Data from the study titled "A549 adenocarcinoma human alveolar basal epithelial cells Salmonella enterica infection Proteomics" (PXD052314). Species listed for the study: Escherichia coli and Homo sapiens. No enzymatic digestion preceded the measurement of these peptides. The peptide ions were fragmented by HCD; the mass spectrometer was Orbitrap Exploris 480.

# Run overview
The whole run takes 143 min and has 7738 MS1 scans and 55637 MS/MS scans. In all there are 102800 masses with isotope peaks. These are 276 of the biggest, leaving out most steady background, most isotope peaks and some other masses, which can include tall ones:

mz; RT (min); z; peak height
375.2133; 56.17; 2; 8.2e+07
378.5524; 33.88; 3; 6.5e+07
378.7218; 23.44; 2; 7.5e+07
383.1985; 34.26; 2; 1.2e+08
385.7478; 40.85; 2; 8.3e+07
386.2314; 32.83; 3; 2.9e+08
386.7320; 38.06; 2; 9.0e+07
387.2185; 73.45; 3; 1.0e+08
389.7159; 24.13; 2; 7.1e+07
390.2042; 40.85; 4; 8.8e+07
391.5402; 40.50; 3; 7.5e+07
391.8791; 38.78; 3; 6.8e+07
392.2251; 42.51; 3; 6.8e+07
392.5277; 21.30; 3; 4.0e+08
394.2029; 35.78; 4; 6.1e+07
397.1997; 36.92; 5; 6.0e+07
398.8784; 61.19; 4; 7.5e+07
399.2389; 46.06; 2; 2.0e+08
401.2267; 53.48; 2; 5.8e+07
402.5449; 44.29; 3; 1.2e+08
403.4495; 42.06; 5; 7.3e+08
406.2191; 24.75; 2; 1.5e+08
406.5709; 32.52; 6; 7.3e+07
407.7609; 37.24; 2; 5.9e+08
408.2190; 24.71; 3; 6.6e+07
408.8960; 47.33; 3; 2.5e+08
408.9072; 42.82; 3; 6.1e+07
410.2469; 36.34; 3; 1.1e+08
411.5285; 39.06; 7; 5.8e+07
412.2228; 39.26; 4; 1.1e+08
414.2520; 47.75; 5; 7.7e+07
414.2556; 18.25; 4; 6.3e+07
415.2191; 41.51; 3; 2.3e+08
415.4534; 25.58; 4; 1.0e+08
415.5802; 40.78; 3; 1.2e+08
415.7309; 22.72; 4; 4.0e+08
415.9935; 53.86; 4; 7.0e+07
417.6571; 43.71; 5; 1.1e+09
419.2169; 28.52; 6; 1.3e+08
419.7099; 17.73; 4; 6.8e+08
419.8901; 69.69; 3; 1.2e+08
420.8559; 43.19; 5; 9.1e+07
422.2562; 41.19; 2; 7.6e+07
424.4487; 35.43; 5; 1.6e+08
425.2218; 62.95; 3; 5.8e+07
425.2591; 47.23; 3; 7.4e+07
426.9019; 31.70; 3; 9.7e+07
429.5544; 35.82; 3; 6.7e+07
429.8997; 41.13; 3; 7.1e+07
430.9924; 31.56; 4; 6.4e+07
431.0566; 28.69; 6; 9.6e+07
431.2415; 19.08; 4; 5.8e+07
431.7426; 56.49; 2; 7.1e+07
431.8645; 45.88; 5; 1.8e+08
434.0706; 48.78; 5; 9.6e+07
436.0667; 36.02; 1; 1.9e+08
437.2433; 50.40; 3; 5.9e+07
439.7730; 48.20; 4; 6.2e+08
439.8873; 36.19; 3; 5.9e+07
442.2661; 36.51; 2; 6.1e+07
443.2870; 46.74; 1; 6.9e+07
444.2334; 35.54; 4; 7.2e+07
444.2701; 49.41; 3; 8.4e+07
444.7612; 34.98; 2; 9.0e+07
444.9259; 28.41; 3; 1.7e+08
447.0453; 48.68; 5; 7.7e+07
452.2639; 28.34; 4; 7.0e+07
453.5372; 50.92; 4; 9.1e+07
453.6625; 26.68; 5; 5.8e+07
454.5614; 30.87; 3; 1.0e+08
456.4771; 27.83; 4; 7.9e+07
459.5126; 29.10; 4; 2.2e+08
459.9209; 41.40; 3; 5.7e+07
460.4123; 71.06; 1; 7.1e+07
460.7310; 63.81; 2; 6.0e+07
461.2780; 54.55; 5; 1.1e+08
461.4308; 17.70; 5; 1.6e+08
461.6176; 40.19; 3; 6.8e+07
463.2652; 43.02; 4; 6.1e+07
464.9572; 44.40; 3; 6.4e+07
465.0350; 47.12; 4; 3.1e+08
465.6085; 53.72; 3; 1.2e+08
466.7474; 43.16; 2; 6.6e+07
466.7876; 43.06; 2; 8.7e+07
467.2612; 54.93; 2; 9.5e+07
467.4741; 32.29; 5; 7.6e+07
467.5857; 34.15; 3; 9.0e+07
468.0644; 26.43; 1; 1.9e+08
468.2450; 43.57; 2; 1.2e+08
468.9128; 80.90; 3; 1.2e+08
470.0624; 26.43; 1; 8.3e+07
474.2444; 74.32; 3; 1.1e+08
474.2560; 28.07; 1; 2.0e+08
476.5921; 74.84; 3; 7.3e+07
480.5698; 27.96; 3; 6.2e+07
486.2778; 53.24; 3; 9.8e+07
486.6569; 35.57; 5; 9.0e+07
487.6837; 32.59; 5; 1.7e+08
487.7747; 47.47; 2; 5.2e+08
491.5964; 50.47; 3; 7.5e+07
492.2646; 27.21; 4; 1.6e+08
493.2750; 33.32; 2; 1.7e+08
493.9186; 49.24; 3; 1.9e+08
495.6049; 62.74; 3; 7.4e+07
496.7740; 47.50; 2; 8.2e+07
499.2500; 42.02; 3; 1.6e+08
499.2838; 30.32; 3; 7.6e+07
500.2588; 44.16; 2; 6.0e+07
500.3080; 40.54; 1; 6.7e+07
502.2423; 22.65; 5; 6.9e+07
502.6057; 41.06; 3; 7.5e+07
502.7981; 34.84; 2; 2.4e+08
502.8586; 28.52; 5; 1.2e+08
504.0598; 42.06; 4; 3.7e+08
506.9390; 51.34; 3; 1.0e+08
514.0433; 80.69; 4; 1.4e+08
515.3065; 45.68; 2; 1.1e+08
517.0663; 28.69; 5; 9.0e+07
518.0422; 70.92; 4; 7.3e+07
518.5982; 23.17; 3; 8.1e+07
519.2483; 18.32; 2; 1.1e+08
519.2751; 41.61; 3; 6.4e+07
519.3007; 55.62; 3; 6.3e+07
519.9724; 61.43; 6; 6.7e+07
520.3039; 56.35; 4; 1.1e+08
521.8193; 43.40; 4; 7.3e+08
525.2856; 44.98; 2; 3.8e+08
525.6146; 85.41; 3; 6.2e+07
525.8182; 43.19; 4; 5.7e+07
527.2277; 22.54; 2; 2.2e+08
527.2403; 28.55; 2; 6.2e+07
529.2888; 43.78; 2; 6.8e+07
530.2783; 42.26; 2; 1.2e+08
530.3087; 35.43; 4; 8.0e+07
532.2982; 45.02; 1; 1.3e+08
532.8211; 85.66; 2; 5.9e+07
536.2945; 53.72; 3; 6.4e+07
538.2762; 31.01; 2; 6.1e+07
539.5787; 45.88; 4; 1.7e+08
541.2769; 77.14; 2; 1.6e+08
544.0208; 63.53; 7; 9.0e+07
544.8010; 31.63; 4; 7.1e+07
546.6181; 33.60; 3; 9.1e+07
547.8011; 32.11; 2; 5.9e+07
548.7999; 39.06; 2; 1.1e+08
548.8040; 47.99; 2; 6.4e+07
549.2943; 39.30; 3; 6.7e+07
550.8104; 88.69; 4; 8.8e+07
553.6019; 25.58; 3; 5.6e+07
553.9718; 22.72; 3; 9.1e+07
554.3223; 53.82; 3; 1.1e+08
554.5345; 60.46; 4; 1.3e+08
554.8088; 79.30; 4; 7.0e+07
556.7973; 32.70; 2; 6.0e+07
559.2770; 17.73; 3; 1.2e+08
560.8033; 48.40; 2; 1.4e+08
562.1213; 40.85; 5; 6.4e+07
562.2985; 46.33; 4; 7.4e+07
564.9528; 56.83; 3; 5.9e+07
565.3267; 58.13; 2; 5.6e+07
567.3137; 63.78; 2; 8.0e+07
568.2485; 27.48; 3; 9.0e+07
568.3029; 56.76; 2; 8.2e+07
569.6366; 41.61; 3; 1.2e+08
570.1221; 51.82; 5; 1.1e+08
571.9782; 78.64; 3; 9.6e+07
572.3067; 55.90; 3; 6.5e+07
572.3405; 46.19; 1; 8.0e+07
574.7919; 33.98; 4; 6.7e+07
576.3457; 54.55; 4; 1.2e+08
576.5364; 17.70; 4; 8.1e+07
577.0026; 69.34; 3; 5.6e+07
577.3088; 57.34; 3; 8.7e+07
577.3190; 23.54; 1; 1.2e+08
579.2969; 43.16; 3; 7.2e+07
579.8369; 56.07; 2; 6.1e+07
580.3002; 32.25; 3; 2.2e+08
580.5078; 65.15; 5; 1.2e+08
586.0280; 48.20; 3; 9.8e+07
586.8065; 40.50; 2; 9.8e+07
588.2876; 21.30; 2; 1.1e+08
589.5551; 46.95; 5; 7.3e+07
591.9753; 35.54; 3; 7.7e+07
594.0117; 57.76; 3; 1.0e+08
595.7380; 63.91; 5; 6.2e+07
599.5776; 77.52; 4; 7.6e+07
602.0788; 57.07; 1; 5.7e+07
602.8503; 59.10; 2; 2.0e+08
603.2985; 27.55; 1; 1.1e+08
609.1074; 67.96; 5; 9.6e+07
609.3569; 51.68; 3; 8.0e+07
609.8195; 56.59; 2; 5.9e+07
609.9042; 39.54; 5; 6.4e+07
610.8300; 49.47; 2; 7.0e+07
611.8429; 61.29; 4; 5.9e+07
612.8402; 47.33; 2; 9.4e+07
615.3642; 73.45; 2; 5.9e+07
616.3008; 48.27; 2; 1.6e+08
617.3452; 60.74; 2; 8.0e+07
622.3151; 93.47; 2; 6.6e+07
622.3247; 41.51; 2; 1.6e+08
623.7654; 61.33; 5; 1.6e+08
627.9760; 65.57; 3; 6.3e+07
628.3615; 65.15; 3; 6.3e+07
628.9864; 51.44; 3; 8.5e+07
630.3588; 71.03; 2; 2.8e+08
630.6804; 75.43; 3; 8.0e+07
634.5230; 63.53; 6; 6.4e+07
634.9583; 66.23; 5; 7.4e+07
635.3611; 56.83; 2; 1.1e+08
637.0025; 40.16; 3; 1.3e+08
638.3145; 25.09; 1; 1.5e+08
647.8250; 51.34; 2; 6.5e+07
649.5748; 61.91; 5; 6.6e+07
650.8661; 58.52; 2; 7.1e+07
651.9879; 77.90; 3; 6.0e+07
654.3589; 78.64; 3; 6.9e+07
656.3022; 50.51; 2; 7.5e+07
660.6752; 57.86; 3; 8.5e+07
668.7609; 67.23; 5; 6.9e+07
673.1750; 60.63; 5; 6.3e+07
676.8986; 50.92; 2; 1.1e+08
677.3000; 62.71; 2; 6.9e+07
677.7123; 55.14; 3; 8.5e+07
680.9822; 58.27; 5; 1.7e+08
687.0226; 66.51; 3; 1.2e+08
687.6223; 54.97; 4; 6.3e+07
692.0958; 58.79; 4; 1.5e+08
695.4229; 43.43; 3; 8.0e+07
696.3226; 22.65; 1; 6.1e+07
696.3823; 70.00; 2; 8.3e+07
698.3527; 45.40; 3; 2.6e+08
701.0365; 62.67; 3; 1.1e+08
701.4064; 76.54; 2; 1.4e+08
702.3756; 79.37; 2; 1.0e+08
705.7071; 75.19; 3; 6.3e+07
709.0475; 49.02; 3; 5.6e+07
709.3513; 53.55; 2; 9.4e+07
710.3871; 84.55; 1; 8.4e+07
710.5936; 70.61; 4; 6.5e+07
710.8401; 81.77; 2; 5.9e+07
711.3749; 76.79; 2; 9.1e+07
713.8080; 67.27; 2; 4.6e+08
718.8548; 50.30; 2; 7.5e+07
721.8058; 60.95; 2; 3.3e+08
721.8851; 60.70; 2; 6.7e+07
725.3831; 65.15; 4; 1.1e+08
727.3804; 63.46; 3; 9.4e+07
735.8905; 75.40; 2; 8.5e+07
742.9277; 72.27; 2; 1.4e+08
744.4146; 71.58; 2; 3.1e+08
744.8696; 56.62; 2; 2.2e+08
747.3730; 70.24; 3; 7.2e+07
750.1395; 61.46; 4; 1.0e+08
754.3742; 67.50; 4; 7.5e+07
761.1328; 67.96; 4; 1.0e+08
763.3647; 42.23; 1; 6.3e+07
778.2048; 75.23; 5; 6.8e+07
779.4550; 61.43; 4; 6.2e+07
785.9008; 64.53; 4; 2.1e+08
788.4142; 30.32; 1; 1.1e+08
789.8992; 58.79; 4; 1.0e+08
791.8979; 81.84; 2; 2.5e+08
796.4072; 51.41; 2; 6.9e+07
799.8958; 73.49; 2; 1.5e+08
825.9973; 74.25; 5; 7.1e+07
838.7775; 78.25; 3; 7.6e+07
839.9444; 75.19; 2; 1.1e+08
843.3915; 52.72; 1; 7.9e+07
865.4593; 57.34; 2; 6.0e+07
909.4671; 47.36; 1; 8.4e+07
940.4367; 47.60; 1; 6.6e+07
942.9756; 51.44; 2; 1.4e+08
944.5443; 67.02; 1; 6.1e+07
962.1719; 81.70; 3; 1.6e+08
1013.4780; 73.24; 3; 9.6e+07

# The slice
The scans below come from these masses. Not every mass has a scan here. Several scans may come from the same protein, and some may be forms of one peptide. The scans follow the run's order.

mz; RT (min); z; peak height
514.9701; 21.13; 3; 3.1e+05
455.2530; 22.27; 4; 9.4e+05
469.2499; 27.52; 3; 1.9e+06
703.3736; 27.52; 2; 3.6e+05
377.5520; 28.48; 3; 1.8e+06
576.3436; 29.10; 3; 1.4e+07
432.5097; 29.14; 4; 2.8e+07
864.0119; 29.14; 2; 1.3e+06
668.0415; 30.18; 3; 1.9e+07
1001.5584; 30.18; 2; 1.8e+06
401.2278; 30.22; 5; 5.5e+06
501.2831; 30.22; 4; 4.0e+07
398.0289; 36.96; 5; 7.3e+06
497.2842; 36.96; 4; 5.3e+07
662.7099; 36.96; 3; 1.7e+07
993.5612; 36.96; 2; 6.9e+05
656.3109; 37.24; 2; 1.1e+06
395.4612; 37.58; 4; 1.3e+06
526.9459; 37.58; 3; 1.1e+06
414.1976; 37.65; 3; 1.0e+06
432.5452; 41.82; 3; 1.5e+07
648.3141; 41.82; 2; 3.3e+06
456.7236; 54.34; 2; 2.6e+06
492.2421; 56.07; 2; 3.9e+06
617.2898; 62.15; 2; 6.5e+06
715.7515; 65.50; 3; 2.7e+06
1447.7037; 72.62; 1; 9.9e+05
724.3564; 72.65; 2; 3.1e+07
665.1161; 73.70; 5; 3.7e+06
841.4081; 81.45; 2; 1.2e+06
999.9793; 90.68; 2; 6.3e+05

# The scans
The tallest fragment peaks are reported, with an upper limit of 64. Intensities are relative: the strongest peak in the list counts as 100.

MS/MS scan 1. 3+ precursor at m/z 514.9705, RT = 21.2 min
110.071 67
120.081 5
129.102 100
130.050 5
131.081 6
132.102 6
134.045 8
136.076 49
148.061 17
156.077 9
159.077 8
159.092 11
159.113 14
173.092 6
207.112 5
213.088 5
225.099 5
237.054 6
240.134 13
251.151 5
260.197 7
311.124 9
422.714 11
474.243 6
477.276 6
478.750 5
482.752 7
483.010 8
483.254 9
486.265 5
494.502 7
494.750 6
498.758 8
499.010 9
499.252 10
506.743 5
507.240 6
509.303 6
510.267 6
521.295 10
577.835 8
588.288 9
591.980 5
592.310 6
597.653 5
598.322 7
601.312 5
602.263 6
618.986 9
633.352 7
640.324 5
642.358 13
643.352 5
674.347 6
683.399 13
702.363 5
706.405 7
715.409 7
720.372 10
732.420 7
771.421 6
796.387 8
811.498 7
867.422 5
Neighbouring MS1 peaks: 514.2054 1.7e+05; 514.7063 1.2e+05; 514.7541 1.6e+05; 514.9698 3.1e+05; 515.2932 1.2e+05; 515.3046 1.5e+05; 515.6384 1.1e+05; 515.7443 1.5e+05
Matched peaks:
120.081 → b3-H2O^2
132.102 → y1
240.134 → b3-NH3
260.197 → y2
521.295 → b10^2
577.835 → b11^2
633.352 → b12-H2O^2
642.358 → b12^2
683.399 → b7
706.405 → b13^2
732.420 → y6
811.498 → b8
Peptide candidates:
1. GKARQAAKTEIEKL	0.90
From: Proteasome subunit alpha type-3 (PSMA3, P25788)

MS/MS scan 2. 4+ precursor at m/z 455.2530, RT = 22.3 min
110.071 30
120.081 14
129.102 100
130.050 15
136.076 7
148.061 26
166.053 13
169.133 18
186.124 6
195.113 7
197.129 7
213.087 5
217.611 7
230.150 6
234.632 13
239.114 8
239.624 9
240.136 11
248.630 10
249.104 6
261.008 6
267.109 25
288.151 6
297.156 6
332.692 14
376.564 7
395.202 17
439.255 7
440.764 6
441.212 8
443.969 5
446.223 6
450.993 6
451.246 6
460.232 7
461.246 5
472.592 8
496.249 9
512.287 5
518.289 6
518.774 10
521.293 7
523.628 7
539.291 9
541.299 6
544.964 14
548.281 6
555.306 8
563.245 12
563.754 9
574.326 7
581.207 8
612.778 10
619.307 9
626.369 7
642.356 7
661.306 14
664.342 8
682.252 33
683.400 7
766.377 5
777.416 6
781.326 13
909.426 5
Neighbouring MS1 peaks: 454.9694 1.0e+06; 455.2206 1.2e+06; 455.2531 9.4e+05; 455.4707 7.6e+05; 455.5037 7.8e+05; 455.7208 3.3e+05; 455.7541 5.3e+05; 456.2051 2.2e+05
Relative to scan 1, the neutral mass is about 275.09 Da heavier. Shared peaks include scan 1's b7, b10^2 and b12^2.
Matched peaks:
120.081 → b3-H2O^2
166.053 → y1
186.124 → b2
240.136 → b3-NH3
439.255 → precursor-CH4SO^4
450.993 → precursor-NH3^4
451.246 → precursor-NH3^4+i
512.287 → b10-H2O^2
521.293 → b10^2
544.964 → y14^3
642.356 → b12^2
664.342 → y5
683.400 → b7
777.416 → y6
Peptide candidates:
1. GKARQAAKTEIEKLQM[Oxidation]	0.90
From: Proteasome subunit alpha type-3 (PSMA3, P25788)

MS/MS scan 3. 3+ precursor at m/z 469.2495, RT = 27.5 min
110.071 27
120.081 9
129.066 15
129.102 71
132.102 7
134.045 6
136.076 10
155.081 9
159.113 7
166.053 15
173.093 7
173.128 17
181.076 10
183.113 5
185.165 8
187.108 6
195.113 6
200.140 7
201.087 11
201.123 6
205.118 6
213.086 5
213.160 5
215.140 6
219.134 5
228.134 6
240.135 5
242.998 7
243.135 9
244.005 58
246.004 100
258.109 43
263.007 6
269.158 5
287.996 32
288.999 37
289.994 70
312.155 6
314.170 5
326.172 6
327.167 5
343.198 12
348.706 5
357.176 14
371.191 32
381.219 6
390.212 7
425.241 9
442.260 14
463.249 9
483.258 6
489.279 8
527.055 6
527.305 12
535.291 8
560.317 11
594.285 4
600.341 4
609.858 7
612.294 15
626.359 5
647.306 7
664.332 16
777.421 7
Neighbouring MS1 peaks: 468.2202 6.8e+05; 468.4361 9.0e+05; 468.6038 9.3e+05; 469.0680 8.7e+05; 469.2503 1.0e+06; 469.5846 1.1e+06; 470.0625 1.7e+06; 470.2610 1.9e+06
Compared with scan 2, this peptide measures about 412.26 Da lighter. Recurring here: that scan's y1, y5 and y6.
Matched peaks:
166.053 → y1
343.198 → y3-CH4SO
381.219 → b4-H2O
463.249 → precursor-H2O^3
483.258 → b5-NH3
535.291 → y4
612.294 → b6-NH3
647.306 → y5-NH3
664.332 → y5
777.421 → y6
Peptide candidates:
1. QAAKTEIEKLQM[Oxidation]	0.85
From: Proteasome subunit alpha type-3 (PSMA3, P25788)

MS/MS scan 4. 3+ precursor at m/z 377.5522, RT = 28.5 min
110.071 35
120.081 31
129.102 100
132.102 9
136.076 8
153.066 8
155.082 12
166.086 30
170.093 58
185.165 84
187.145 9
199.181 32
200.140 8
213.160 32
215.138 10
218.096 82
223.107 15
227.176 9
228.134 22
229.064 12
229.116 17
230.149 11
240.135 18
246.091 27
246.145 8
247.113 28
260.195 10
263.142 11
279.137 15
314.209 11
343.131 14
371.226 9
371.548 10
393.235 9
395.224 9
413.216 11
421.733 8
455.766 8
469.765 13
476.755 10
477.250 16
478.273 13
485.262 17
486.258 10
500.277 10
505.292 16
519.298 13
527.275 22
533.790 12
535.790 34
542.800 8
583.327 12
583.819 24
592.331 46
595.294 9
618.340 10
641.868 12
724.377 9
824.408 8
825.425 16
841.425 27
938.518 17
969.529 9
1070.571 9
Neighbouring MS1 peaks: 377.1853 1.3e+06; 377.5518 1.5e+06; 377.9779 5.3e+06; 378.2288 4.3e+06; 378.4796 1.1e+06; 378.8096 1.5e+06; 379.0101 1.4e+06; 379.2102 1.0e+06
Matched peaks:
132.102 → y1
260.195 → y2
371.226 → y3-H2O
371.548 → precursor-H2O^3
500.277 → b5
Peptide candidates:
1. QAAKTEIEKL	0.90
From: Proteasome subunit alpha type-3 (PSMA3, P25788)

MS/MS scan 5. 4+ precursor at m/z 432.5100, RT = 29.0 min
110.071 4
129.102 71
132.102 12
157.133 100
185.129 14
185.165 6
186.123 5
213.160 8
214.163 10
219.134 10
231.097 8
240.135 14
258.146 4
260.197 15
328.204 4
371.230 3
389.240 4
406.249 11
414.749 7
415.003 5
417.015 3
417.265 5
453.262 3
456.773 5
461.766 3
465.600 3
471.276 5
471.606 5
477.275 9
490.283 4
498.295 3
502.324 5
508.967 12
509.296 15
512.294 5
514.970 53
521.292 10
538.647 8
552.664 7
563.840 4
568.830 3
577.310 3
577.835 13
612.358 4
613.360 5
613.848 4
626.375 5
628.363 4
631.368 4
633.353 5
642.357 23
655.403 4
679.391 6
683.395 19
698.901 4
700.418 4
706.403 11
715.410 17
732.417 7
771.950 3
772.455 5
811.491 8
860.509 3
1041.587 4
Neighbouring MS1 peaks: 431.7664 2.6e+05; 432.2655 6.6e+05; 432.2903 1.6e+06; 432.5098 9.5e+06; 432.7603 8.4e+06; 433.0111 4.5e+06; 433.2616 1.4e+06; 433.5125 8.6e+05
Against scan 1, the neutral mass is about 184.12 Da heavier. Recurring here: scan 1's y1, y2 and y6. Shifted by that mass, divided by the ion's charge: that scan's b10^2 to 613.360 (b12^2 here).
Matched peaks:
132.102 → y1
157.133 → a2
185.129 → b2
260.197 → y2
371.230 → y3-H2O
389.240 → y3
414.749 → y15^4
415.003 → y15^4+i
453.262 → y12^3
502.324 → y4
514.970 → y14^3
552.664 → y15^3
613.360 → b12^2
631.368 → y5
679.391 → y12^2
732.417 → y6
771.950 → y14^2
772.455 → y14^2+i
860.509 → y7
Peptide candidates:
1. AIGKARQAAKTEIEKL	0.99
From: Proteasome subunit alpha type-3 (PSMA3, P25788)

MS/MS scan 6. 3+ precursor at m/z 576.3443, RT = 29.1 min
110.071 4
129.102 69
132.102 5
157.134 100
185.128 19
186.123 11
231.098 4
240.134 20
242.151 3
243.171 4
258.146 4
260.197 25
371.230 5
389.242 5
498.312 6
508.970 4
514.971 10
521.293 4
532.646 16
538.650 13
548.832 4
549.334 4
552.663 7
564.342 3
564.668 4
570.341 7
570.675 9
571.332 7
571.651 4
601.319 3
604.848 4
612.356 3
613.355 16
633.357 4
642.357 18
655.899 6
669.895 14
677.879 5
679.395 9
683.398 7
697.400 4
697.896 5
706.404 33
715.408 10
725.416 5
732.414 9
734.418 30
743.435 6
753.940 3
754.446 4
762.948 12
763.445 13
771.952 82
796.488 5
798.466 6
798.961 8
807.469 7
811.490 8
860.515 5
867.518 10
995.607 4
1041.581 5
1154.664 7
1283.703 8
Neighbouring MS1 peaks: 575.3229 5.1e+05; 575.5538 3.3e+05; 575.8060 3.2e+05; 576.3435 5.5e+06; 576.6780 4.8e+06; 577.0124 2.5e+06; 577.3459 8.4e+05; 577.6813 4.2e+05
Same neutral mass as scan 5, in a different charge state and at about the same time. Shared peaks include that scan's y2, y3, y6, y7, y12^2, y14^2, y14^3 and y15^3.
Matched peaks:
132.102 → y1
157.134 → a2
185.128 → b2
186.123 → internal-GK
231.098 → internal-TE
240.134 → internal-EK-H2O
242.151 → b3
243.171 → y2-NH3
258.146 → internal-EK
260.197 → y2
371.230 → y3-H2O
389.242 → y3
498.312 → b10^2
514.971 → y14^3
548.832 → b11^2
549.334 → b11^2+i
552.663 → y15^3
570.341 → precursor-H2O^3
570.675 → precursor-NH3^3
604.848 → b12-NH3^2
613.355 → b12^2
669.895 → b13^2
679.395 → y12^2
725.416 → b14-H2O^2
732.414 → y6
734.418 → b14^2
743.435 → y13^2
762.948 → y14-H2O^2
763.445 → y14-NH3^2
771.952 → y14^2
796.488 → b8
798.466 → b15^2
860.515 → y7
867.518 → b9
995.607 → b10
Peptide candidates:
1. AIGKARQAAKTEIEKL	0.99
From: Proteasome subunit alpha type-3 (PSMA3, P25788)

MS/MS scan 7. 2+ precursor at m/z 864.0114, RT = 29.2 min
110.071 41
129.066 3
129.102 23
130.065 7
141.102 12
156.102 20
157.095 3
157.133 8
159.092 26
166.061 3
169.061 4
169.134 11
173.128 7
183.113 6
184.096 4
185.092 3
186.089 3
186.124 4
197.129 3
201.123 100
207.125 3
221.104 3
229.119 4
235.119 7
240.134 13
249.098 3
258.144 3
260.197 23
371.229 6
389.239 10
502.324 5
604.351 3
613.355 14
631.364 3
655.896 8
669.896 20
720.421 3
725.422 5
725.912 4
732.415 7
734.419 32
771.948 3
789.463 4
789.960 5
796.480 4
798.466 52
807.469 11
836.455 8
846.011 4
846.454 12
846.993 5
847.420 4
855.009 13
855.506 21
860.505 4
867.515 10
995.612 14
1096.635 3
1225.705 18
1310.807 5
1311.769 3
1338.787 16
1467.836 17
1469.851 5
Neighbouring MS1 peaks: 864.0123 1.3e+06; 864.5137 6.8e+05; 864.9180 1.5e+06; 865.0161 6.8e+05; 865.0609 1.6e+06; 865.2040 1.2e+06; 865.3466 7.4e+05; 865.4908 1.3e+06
Same neutral mass as scan 5, at another charge and at about the same time. The peaks in common include that scan's b12^2, y2, y3, y4, y5, y6, y7 and y14^2.
Matched peaks:
157.133 → a2
186.124 → internal-GK
240.134 → internal-EK-H2O
258.144 → internal-EK
260.197 → y2
371.229 → y3-H2O
389.239 → y3
502.324 → y4
604.351 → b12-H2O^2
613.355 → b12^2
631.364 → y5
669.896 → b13^2
725.912 → b14-NH3^2
732.415 → y6
734.419 → b14^2
771.948 → y14^2
789.463 → b15-H2O^2
789.960 → b15-NH3^2
796.480 → b8
798.466 → b15^2
855.009 → precursor-H2O^2
855.506 → precursor-NH3^2
860.505 → y7
867.515 → b9
995.612 → b10
1225.705 → b12
1338.787 → b13
1467.836 → b14
Peptide candidates:
1. AIGKARQAAKTEIEKL	0.99
From: Proteasome subunit alpha type-3 (PSMA3, P25788)

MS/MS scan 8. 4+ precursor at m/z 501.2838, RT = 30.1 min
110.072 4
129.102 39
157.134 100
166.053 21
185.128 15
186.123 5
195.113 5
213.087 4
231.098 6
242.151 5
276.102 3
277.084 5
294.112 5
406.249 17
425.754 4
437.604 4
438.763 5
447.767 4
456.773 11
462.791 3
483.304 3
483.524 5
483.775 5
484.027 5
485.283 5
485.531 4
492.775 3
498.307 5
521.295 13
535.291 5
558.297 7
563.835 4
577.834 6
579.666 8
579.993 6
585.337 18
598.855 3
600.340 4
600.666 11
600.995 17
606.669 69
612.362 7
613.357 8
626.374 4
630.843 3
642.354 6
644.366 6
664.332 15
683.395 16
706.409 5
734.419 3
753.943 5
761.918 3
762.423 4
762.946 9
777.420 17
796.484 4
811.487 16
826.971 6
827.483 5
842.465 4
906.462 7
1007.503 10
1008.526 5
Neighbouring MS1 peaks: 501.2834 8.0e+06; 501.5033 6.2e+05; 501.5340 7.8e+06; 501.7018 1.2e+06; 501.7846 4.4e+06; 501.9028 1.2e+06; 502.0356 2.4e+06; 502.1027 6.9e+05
Against scan 2, this peptide measures about 184.12 Da heavier. Recurring here: that scan's y1, y5 and y6. Shifted by that mass, divided by the ion's charge: scan 2's b10^2 to 613.357 (b12^2 here), b12^2 to 734.419 (b14^2 here).
Matched peaks:
157.134 → a2
166.053 → y1
185.128 → b2
186.123 → internal-GK
213.087 → internal-TE-H2O
231.098 → internal-TE
242.151 → b3
276.102 → y2-H2O
277.084 → y2-NH3
294.112 → y2
425.754 → b9-NH3^2
483.524 → y17^4
483.775 → y17^4+i
484.027 → y17^4+2i
485.283 → precursor-CH4SO^4
485.531 → precursor-CH4SO^4+i
498.307 → b10^2
535.291 → y4
600.340 → y5-CH4SO
606.669 → y16^3
613.357 → b12^2
644.366 → y17^3
664.332 → y5
734.419 → b14^2
777.420 → y6
796.484 → b8
842.465 → y7-CH4SO
906.462 → y7
1007.503 → y8
Peptide candidates:
1. AIGKARQAAKTEIEKLQM[Oxidation]	0.99
From: Proteasome subunit alpha type-3 (PSMA3, P25788)

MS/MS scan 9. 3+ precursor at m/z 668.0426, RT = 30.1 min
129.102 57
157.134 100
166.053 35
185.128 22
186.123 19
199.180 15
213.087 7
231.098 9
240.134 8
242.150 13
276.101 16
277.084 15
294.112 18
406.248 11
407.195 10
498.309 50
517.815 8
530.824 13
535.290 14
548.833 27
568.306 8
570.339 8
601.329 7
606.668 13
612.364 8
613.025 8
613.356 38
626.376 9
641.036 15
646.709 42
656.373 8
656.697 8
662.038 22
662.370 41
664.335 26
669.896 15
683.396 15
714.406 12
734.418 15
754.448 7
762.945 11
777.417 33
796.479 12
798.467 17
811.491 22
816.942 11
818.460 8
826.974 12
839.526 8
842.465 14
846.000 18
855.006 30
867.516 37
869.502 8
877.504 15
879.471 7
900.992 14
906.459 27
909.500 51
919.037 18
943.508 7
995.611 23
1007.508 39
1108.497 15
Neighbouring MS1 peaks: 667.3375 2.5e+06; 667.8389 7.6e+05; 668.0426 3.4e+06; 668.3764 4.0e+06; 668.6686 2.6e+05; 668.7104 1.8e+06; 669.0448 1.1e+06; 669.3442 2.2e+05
Same neutral mass as scan 8, at another charge and at about the same time. The peaks in common include that scan's y1, y2, y4, y5, y6, y7, y8 and y16^3.
Matched peaks:
157.134 → a2
166.053 → y1
185.128 → b2
186.123 → internal-GK
213.087 → internal-TE-H2O
231.098 → internal-TE
242.150 → b3
276.101 → y2-H2O
277.084 → y2-NH3
294.112 → y2
407.195 → y3
498.309 → b10^2
535.290 → y4
548.833 → b11^2
568.306 → y9^2
606.668 → y16^3
613.356 → b12^2
646.709 → precursor-CH4SO^3
662.038 → precursor-H2O^3
662.370 → precursor-NH3^3
664.335 → y5
669.896 → b13^2
734.418 → b14^2
777.417 → y6
796.479 → b8
798.467 → b15^2
816.942 → y14^2
839.526 → a9
842.465 → y7-CH4SO
846.000 → b16-H2O^2
855.006 → b16^2
867.516 → b9
877.504 → y16-CH4SO^2
900.992 → y16-NH3^2
906.459 → y7
909.500 → y16^2
919.037 → b17^2
943.508 → y8-CH4SO
995.611 → b10
1007.508 → y8
Peptide candidates:
1. AIGKARQAAKTEIEKLQM[Oxidation]	0.99
From: Proteasome subunit alpha type-3 (PSMA3, P25788)

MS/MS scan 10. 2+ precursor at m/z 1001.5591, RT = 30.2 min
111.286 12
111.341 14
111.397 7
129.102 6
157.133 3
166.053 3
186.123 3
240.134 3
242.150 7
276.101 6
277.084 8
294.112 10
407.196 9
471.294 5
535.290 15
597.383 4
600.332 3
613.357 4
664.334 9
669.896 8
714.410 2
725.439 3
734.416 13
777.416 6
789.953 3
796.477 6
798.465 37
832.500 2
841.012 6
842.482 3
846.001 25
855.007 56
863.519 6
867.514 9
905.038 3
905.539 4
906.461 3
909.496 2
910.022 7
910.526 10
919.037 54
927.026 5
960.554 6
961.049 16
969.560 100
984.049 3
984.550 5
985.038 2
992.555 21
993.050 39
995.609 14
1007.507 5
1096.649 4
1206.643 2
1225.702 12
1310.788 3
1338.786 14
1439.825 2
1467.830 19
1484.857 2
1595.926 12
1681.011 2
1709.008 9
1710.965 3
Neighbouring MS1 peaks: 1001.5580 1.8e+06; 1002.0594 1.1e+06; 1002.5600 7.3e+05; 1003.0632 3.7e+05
The same neutral mass as scan 9, at another charge and at about the same time. The peaks in common include scan 9's y2, y3, y4, y5, y6, y7, y8 and y16^2.
Matched peaks:
157.133 → a2
166.053 → y1
186.123 → internal-GK
242.150 → b3
276.101 → y2-H2O
277.084 → y2-NH3
294.112 → y2
407.196 → y3
471.294 → y4-CH4SO
535.290 → y4
597.383 → b6
600.332 → y5-CH4SO
613.357 → b12^2
664.334 → y5
669.896 → b13^2
725.439 → b7
734.416 → b14^2
777.416 → y6
789.953 → b15-NH3^2
796.477 → b8
798.465 → b15^2
846.001 → b16-H2O^2
855.007 → b16^2
867.514 → b9
906.461 → y7
909.496 → y16^2
910.526 → b17-NH3^2
919.037 → b17^2
969.560 → precursor-CH4SO^2
992.555 → precursor-H2O^2
993.050 → precursor-NH3^2
995.609 → b10
1007.507 → y8
1096.649 → b11
1206.643 → y10
1225.702 → b12
1310.788 → a13
1338.786 → b13
1439.825 → a14
1467.830 → b14
1595.926 → b15
1681.011 → a16
1709.008 → b16
Peptide candidates:
1. AIGKARQAAKTEIEKLQM[Oxidation]	0.99
From: Proteasome subunit alpha type-3 (PSMA3, P25788)

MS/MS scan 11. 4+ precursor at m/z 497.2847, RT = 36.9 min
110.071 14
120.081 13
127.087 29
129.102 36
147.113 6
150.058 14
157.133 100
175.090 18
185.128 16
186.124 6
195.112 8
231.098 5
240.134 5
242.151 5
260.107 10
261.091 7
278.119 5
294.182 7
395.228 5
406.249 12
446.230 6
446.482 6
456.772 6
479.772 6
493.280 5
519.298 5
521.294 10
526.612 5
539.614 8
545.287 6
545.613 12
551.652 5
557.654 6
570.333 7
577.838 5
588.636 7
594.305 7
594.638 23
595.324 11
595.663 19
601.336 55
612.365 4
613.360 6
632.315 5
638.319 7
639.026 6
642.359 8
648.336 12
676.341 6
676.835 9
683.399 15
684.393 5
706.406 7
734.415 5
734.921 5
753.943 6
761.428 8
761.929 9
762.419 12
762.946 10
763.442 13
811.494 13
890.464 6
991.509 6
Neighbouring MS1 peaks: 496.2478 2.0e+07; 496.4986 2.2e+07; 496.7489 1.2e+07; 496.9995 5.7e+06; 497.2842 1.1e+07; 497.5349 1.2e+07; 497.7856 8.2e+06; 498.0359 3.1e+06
Relative to scan 10, this peptide measures about 15.99 Da lighter. Shared peaks include that scan's b3, b12^2 and b14^2. Moved by the same mass: that scan's y1 to 150.058, y2 to 278.119, y4 to 519.298, y5 to 648.336, y6 to 761.428.
Matched peaks:
150.058 → y1
157.133 → a2
185.128 → b2
242.151 → b3
260.107 → y2-H2O
261.091 → y2-NH3
278.119 → y2
519.298 → y4
570.333 → b16^3
601.336 → y16^3
613.360 → b12^2
639.026 → y17^3
648.336 → y5
734.415 → b14^2
734.921 → b14^2+i
761.428 → y6
890.464 → y7
991.509 → y8
Peptide candidates:
1. AIGKARQAAKTEIEKLQM	0.99
From: Proteasome subunit alpha type-3 (PSMA3, P25788)

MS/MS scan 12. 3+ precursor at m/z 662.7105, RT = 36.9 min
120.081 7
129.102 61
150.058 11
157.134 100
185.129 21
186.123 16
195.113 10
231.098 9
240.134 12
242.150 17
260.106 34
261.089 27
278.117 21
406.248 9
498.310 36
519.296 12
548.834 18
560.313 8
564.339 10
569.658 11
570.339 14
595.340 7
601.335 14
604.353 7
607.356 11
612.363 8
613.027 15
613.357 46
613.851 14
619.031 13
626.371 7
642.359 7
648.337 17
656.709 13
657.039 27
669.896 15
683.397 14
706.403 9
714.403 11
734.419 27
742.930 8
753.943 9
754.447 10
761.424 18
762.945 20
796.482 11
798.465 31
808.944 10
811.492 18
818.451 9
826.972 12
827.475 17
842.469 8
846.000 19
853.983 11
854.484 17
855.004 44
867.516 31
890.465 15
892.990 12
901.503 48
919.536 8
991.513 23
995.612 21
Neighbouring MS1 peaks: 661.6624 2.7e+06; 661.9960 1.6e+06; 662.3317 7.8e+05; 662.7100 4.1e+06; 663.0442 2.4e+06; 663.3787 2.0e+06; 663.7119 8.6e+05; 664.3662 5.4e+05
Same neutral mass as scan 11, in a different charge state and at about the same time. The peaks in common include that scan's y1, y2, y4, y5, y6, y7, y8 and y16^3.
Matched peaks:
150.058 → y1
157.134 → a2
185.129 → b2
186.123 → internal-GK
231.098 → internal-TE
242.150 → b3
260.106 → y2-H2O
261.089 → y2-NH3
278.117 → y2
498.310 → b10^2
519.296 → y4
548.834 → b11^2
560.313 → y9^2
601.335 → y16^3
604.353 → b12-H2O^2
613.357 → b12^2
648.337 → y5
656.709 → precursor-H2O^3
657.039 → precursor-NH3^3
669.896 → b13^2
734.419 → b14^2
761.424 → y6
796.482 → b8
798.465 → b15^2
808.944 → y14^2
846.000 → b16-H2O^2
855.004 → b16^2
867.516 → b9
890.465 → y7
892.990 → y16-NH3^2
901.503 → y16^2
991.513 → y8
995.612 → b10
Peptide candidates:
1. AIGKARQAAKTEIEKLQM	0.99
From: Proteasome subunit alpha type-3 (PSMA3, P25788)

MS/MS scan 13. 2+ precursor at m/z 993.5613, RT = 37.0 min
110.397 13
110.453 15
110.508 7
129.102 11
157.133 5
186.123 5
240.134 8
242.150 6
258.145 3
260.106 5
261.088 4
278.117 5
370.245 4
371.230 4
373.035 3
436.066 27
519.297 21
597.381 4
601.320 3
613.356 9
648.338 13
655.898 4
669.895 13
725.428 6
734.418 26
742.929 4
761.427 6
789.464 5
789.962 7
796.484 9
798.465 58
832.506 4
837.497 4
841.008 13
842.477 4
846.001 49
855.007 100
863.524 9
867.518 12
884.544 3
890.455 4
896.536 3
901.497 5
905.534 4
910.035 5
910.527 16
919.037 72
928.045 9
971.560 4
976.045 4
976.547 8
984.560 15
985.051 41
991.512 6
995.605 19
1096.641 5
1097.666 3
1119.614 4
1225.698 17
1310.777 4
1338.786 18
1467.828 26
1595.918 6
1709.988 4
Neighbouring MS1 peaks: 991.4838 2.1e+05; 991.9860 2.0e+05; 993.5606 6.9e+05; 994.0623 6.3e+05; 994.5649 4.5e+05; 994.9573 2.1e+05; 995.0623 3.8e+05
Same neutral mass as scan 12, in a different charge state and at about the same time. The peaks in common include scan 12's b16^2, y2, y4, y5, y6, y7, y8 and y16^2.
Matched peaks:
157.133 → a2
186.123 → internal-GK
240.134 → internal-EK-H2O
242.150 → b3
258.145 → internal-EK
260.106 → y2-H2O
261.088 → y2-NH3
278.117 → y2
370.245 → b4
371.230 → internal-IEK
519.297 → y4
597.381 → b6
613.356 → b12^2
648.338 → y5
669.895 → b13^2
734.418 → b14^2
761.427 → y6
789.464 → b15-H2O^2
789.962 → b15-NH3^2
796.484 → b8
798.465 → b15^2
846.001 → b16-H2O^2
855.007 → b16^2
867.518 → b9
890.455 → y7
901.497 → y16^2
910.035 → b17-H2O^2
910.527 → b17-NH3^2
919.037 → b17^2
984.560 → precursor-H2O^2
985.051 → precursor-NH3^2
991.512 → y8
995.605 → b10
1119.614 → y9
1225.698 → b12
1338.786 → b13
1467.828 → b14
1595.918 → b15
Peptide candidates:
1. AIGKARQAAKTEIEKLQM	0.99
From: Proteasome subunit alpha type-3 (PSMA3, P25788)

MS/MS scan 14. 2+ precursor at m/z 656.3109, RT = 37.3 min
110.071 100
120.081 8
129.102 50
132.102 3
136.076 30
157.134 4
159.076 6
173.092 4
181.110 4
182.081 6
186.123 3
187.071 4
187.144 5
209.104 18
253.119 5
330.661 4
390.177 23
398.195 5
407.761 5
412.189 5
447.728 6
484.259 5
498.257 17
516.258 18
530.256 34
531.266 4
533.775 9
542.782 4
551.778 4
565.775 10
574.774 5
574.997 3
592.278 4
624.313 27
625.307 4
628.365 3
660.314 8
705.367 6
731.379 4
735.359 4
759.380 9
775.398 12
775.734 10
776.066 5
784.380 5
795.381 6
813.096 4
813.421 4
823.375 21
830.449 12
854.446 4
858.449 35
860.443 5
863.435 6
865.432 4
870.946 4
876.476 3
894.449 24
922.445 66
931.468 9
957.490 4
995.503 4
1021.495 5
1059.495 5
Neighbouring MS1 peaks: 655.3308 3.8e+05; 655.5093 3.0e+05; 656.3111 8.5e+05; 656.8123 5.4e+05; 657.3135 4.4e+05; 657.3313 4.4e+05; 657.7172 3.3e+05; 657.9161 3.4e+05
Matched peaks:
110.071 → imm. H
136.076 → imm. Y
159.076 → a2
181.110 → internal-HA-CO
182.081 → y1
187.071 → b2
209.104 → internal-HA
253.119 → y2
330.661 → b6^2
390.177 → y3
412.189 → b7^2
530.256 → b9^2
565.775 → b10^2
624.313 → precursor-CH4SO^2
660.314 → b6
759.380 → b7-CH4SO
795.381 → a7
823.375 → b7
858.449 → b8-CH4SO
894.449 → a8
922.445 → b8
995.503 → b9-CH4SO
1059.495 → b9
Peptide candidates:
1. ADRVAM[Oxidation]YVHAY	0.99
From: Proteasome subunit alpha type-3 (PSMA3, P25788)

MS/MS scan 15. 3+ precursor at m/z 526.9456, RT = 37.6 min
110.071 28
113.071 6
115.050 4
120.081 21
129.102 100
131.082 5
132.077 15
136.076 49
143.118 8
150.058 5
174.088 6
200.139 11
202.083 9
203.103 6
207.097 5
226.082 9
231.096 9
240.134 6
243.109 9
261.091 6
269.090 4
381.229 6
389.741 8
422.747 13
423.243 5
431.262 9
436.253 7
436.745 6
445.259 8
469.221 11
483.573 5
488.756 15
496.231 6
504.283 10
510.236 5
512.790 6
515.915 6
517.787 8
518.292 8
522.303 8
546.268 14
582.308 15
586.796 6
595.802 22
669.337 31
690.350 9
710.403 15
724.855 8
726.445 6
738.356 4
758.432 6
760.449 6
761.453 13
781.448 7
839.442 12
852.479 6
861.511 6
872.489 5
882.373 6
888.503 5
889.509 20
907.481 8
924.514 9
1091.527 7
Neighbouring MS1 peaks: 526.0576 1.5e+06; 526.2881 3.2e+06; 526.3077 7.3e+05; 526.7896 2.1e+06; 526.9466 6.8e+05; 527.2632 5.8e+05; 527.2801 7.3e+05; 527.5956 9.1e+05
Matched peaks:
150.058 → y1
200.139 → b2
261.091 → y2-H2O
512.790 → b9-NH3^2
690.350 → y11^2
907.481 → y7
Peptide candidates:
1. AKTEIEKLQMKEM	0.90
From: Proteasome subunit alpha type-3 (PSMA3, P25788)

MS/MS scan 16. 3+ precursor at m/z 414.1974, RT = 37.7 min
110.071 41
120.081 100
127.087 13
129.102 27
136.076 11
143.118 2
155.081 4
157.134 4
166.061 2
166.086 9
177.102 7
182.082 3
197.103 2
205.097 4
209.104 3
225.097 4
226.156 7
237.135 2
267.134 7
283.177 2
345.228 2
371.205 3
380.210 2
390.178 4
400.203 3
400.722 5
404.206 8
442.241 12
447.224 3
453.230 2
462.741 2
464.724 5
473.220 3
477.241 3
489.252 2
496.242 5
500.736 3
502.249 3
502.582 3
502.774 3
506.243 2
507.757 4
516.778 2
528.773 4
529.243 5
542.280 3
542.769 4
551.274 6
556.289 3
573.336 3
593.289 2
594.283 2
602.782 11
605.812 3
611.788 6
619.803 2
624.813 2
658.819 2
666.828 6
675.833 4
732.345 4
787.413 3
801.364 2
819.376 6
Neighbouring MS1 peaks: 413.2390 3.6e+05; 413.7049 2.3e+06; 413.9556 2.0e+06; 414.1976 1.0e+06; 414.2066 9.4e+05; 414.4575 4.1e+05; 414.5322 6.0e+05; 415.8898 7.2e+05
Matched peaks:
110.071 → imm. H
136.076 → imm. Y
177.102 → b3-H2O^2
182.082 → y1
371.205 → b3
390.178 → y3
442.241 → b4
489.252 → y4
787.413 → b7-CH4SO
Peptide candidates:
1. DRVAM[Oxidation]YVHAY	0.99
From: Proteasome subunit alpha type-3 (PSMA3, P25788)

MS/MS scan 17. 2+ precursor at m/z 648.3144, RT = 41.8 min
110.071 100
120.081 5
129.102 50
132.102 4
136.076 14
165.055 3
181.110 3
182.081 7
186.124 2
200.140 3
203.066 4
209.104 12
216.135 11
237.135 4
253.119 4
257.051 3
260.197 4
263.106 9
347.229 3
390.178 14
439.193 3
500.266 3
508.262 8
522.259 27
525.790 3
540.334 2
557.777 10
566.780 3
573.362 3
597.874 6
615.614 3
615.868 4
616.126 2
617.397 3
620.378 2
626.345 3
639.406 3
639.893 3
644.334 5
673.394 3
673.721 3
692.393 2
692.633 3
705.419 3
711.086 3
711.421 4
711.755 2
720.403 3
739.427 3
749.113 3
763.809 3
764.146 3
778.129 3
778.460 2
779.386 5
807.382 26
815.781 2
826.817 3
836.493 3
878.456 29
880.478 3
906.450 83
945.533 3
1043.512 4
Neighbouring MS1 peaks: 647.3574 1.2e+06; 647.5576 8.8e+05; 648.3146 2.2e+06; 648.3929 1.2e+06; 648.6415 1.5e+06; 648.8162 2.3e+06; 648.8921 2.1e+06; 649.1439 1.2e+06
Compared with scan 14, the neutral mass is about 15.99 Da lighter. The peaks in common include that scan's y1, y2 and y3. Moved by the same mass, divided by the ion's charge: scan 14's b7 to 807.382, b8 to 906.450, b9 to 1043.512, b9^2 to 522.259, b10^2 to 557.777.
Matched peaks:
110.071 → imm. H
136.076 → imm. Y
181.110 → internal-HA-CO
182.081 → y1
209.104 → internal-HA
237.135 → internal-VH
253.119 → y2
390.178 → y3
522.259 → b9^2
557.777 → b10^2
779.386 → a7
807.382 → b7
878.456 → a8
906.450 → b8
1043.512 → b9
Peptide candidates:
1. ADRVAMYVHAY	0.90
From: Proteasome subunit alpha type-3 (PSMA3, P25788)

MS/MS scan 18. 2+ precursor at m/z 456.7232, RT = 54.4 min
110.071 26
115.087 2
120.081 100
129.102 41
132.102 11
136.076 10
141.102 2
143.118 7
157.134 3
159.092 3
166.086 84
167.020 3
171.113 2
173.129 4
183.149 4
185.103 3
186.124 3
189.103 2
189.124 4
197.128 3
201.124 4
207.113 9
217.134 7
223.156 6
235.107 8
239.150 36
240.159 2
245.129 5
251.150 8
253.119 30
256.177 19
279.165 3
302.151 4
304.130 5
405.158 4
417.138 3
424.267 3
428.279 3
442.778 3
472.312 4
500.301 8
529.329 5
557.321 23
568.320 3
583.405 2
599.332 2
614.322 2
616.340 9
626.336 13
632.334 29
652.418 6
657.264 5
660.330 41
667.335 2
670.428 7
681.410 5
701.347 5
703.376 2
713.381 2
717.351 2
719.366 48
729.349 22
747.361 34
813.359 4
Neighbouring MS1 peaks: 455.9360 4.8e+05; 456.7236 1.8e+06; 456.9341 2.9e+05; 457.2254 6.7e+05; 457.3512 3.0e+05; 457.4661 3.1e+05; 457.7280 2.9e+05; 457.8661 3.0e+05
Matched peaks:
120.081 → imm. F
166.086 → y1
217.134 → internal-PF-CO
235.107 → y2-H2O
239.150 → b2-NH3
245.129 → internal-PF
253.119 → y2
256.177 → b2
279.165 → b5^2
302.151 → internal-PFG
405.158 → internal-PFGC
500.301 → b4
529.329 → a5
557.321 → b5
632.334 → a6
660.330 → b6
719.366 → a7
729.349 → b7-H2O
747.361 → b7
Peptide candidates:
1. VRPFGCSF	0.95
From: Proteasome subunit alpha type-3 (PSMA3, P25788)

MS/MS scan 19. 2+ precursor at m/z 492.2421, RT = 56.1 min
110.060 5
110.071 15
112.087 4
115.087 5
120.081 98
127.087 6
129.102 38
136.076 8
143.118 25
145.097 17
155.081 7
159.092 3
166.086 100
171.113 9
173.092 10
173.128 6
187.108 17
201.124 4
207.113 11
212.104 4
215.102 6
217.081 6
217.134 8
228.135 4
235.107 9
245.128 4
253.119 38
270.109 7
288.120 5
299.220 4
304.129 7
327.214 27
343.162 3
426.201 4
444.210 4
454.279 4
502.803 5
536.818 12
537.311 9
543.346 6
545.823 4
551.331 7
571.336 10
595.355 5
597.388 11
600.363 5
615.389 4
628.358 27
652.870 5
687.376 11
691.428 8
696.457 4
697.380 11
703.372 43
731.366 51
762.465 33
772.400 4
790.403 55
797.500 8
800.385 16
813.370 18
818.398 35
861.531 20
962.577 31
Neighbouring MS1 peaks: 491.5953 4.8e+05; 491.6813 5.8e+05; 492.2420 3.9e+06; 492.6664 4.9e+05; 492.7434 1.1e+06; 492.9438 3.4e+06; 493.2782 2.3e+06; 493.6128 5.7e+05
Against scan 18, this peptide measures about 71.04 Da heavier. Shared peaks include that scan's y1 and y2. Moved by the same mass: scan 18's b2 to 327.214 (b3 here), b4 to 571.336 (b5 here), b5 to 628.358 (b6 here), b6 to 731.366 (b7 here), b7 to 818.398 (b8 here).
Matched peaks:
112.087 → imm. R-NH3
120.081 → imm. F
143.118 → a2
166.086 → y1
171.113 → b2
217.134 → internal-PF-CO
235.107 → y2-H2O
245.128 → internal-PF
253.119 → y2
299.220 → a3
327.214 → b3
571.336 → b5
600.363 → a6
628.358 → b6
703.372 → a7
731.366 → b7
790.403 → a8
800.385 → b8-H2O
813.370 → y7
818.398 → b8
Peptide candidates:
1. AVRPFGCSF	0.99
From: Proteasome subunit alpha type-3 (PSMA3, P25788)
Probable second peptide in the scan: ATDVQTVAQRLKF [z=3] - b2 173.092, b3 288.120, y5 691.428, y6 762.465, y7 861.531, y8 962.577

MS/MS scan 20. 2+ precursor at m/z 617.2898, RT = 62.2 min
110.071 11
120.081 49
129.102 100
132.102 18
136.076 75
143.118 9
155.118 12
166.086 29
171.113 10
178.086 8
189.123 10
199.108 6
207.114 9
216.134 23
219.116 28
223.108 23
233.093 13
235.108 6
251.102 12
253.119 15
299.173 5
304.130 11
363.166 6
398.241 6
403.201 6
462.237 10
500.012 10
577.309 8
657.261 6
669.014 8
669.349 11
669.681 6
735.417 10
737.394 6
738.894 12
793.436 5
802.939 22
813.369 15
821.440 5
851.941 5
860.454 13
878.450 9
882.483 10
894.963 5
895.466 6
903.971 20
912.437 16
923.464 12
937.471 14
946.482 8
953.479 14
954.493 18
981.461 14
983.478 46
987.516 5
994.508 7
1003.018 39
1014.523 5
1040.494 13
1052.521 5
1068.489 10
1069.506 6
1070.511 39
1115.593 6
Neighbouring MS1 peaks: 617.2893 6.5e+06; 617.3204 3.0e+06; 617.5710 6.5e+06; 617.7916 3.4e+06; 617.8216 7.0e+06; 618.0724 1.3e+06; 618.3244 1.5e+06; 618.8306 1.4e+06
Relative to scan 19, the neutral mass is about 250.10 Da heavier. Recurring here: scan 19's y1, y2 and y7. Shifted by that mass: scan 19's b3 to 577.309 (b5 here), b5 to 821.440 (b7 here), b6 to 878.450 (b8 here), b7 to 981.461 (b9 here), b8 to 1068.489 (b10 here).
Matched peaks:
120.081 → imm. F
136.076 → imm. Y
143.118 → internal-AV-CO
166.086 → y1
171.113 → internal-AV
223.108 → a2
233.093 → b2-H2O
235.108 → y2-H2O
251.102 → b2
253.119 → y2
304.130 → b3-H2O
403.201 → b4-H2O
577.309 → b5
793.436 → a7
813.369 → y7
821.440 → b7
878.450 → b8
912.437 → y8
981.461 → b9
983.478 → y9
1040.494 → a10
1068.489 → b10
1070.511 → y10
Peptide candidates:
1. YSAVRPFGCSF	0.99
From: Proteasome subunit alpha type-3 (PSMA3, P25788)

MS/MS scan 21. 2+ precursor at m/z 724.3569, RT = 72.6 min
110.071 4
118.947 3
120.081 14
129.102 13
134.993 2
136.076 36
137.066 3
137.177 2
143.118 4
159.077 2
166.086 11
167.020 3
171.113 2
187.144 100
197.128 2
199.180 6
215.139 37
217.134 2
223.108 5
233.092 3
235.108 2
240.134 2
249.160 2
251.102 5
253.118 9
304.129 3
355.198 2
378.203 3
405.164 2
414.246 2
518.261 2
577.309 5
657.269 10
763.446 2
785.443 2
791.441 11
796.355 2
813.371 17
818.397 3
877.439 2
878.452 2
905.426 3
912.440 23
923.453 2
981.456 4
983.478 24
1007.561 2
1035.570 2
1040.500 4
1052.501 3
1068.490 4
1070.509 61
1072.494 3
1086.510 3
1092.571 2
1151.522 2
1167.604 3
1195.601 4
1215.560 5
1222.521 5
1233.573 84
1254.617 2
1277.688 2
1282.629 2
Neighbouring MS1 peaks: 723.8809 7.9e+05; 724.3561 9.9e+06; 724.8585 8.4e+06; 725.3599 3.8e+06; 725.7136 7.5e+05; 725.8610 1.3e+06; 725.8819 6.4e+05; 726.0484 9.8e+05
Compared with scan 20, the neutral mass is about 214.13 Da heavier. The peaks in common include that scan's y1, y2, y7, y8, y9 and y10. Shifted by that mass: scan 20's b5 to 791.441 (b7 here), b7 to 1035.570 (b9 here), b9 to 1195.601 (b11 here), b10 to 1282.629 (b12 here).
Matched peaks:
120.081 → imm. F
136.076 → imm. Y
143.118 → internal-AV-CO
159.077 → internal-SA
166.086 → y1
171.113 → internal-AV
187.144 → a2
197.128 → b2-H2O
215.139 → b2
223.108 → internal-YS-CO
233.092 → internal-YS-H2O
235.108 → y2-H2O
251.102 → internal-YS
253.118 → y2
378.203 → b3
414.246 → internal-SAVR
518.261 → b5-H2O
657.269 → y6
763.446 → a7
791.441 → b7
813.371 → y7
912.440 → y8
983.478 → y9
1007.561 → a9
1035.570 → b9
1052.501 → y10-H2O
1070.509 → y10
1167.604 → a11
1195.601 → b11
1215.560 → y11-H2O
1233.573 → y11
1282.629 → b12
Peptide candidates:
1. TLYSAVRPFGCSF	0.99
From: Proteasome subunit alpha type-3 (PSMA3, P25788)

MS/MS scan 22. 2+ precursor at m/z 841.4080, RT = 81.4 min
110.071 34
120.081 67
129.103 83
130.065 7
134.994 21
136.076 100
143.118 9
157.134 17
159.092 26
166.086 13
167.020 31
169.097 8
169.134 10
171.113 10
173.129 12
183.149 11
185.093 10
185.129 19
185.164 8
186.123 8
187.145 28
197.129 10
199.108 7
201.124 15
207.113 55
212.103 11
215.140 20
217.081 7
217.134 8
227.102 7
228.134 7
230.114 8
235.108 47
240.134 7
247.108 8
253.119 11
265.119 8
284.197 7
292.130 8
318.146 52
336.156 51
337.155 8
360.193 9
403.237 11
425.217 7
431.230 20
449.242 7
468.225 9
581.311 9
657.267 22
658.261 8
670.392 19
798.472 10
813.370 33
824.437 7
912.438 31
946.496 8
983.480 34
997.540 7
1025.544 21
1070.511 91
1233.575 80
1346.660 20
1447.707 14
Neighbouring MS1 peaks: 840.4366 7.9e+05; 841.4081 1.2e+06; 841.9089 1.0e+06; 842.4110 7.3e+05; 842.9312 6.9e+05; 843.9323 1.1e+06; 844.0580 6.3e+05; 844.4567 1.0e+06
Against scan 21, the neutral mass is about 234.10 Da heavier. Recurring here: that scan's y1, y2, y6, y7, y8, y9, y10 and y11. Shifted by that mass: scan 21's b2 to 449.242 (b4 here), b7 to 1025.544 (b9 here).
Matched peaks:
120.081 → imm. F
136.076 → imm. Y
143.118 → internal-AV-CO
166.086 → y1
171.113 → internal-AV
187.145 → internal-TL-CO
197.129 → internal-TL-H2O
207.113 → a2
215.140 → internal-TL
235.108 → b2
247.108 → internal-YT-H2O
253.119 → y2
265.119 → internal-YT
318.146 → b3-H2O
336.156 → b3
431.230 → b4-H2O
449.242 → b4
657.267 → y6
813.370 → y7
912.438 → y8
983.480 → y9
1025.544 → b9
1070.511 → y10
1233.575 → y11
1346.660 → y12
1447.707 → y13
Peptide candidates:
1. AYTLYSAVRPFGCSF	0.99
From: Proteasome subunit alpha type-3 (PSMA3, P25788)

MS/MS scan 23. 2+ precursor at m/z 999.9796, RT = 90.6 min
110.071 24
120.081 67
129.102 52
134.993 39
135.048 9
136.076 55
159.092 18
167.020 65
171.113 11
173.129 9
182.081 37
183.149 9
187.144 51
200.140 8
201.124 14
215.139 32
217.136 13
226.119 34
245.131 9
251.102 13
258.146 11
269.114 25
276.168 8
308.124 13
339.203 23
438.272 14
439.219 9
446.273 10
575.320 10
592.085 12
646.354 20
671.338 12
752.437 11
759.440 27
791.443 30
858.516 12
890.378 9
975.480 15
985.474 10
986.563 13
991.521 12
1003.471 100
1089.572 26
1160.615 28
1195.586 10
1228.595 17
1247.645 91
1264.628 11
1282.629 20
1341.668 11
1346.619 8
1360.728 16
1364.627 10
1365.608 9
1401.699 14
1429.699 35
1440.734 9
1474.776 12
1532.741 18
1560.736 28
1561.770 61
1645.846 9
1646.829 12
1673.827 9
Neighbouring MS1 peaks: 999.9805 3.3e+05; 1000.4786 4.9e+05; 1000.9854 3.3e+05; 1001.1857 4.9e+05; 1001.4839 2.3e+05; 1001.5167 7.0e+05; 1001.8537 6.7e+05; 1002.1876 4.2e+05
Relative to scan 21, the neutral mass is about 551.25 Da heavier. Shared peaks include that scan's b2, b7, b11 and b12. Shifted by that mass: that scan's y7 to 1364.627 (y12 here).
Matched peaks:
120.081 → imm. F
136.076 → imm. Y
182.081 → y1
187.144 → a2
215.139 → b2
251.102 → y2-H2O
258.146 → internal-SAV
269.114 → y2
308.124 → y3-H2O
439.219 → y4
791.443 → b7
1195.586 → b11
1264.628 → b12-H2O
1282.629 → b12
1364.627 → y12
1401.699 → a13
1429.699 → b13
1532.741 → a14
1560.736 → b14
1673.827 → b15
Peptide candidates:
1. TLYSAVRPFGCSFMLGSY	0.99
From: Proteasome subunit alpha type-3 (PSMA3, P25788)

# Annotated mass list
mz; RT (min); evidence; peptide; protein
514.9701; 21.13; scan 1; GKARQAAKTEIEKL; PSMA3
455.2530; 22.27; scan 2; GKARQAAKTEIEKLQM[Oxidation]; PSMA3
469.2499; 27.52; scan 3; QAAKTEIEKLQM[Oxidation]; PSMA3
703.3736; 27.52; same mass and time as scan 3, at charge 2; QAAKTEIEKLQM[Oxidation]; PSMA3
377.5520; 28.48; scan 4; QAAKTEIEKL; PSMA3
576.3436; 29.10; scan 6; AIGKARQAAKTEIEKL; PSMA3
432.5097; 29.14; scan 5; AIGKARQAAKTEIEKL; PSMA3
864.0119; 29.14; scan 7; AIGKARQAAKTEIEKL; PSMA3
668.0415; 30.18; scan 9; AIGKARQAAKTEIEKLQM[Oxidation]; PSMA3
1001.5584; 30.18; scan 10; AIGKARQAAKTEIEKLQM[Oxidation]; PSMA3
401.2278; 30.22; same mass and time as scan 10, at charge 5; AIGKARQAAKTEIEKLQM[Oxidation]; PSMA3
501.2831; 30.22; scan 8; AIGKARQAAKTEIEKLQM[Oxidation]; PSMA3
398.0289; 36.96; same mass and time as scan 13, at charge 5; AIGKARQAAKTEIEKLQM; PSMA3
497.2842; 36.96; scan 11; AIGKARQAAKTEIEKLQM; PSMA3
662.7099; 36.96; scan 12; AIGKARQAAKTEIEKLQM; PSMA3
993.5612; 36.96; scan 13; AIGKARQAAKTEIEKLQM; PSMA3
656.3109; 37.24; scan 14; ADRVAM[Oxidation]YVHAY; PSMA3
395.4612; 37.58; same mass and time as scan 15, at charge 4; AKTEIEKLQMKEM; PSMA3
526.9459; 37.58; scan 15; AKTEIEKLQMKEM; PSMA3
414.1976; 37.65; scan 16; DRVAM[Oxidation]YVHAY; PSMA3
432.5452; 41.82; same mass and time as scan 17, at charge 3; ADRVAMYVHAY; PSMA3
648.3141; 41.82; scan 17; ADRVAMYVHAY; PSMA3
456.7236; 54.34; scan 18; VRPFGCSF; PSMA3
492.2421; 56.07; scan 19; AVRPFGCSF; PSMA3
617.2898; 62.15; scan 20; YSAVRPFGCSF; PSMA3
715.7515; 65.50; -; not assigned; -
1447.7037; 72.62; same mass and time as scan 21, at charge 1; TLYSAVRPFGCSF; PSMA3
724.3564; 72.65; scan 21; TLYSAVRPFGCSF; PSMA3
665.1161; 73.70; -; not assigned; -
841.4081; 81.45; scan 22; AYTLYSAVRPFGCSF; PSMA3
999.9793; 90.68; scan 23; TLYSAVRPFGCSFMLGSY; PSMA3

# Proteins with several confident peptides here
- Scans 1, 2, 3, 4, 5, 6, 7, 8, 9, 10, 11, 12, 13, 14, 15, 16, 17, 18, 19, 20, 21, 22 and 23: 15 peptides of Proteasome subunit alpha type-3 (PSMA3, P25788). These scans cover residues 113-141 and 165-185 of its 255 residues.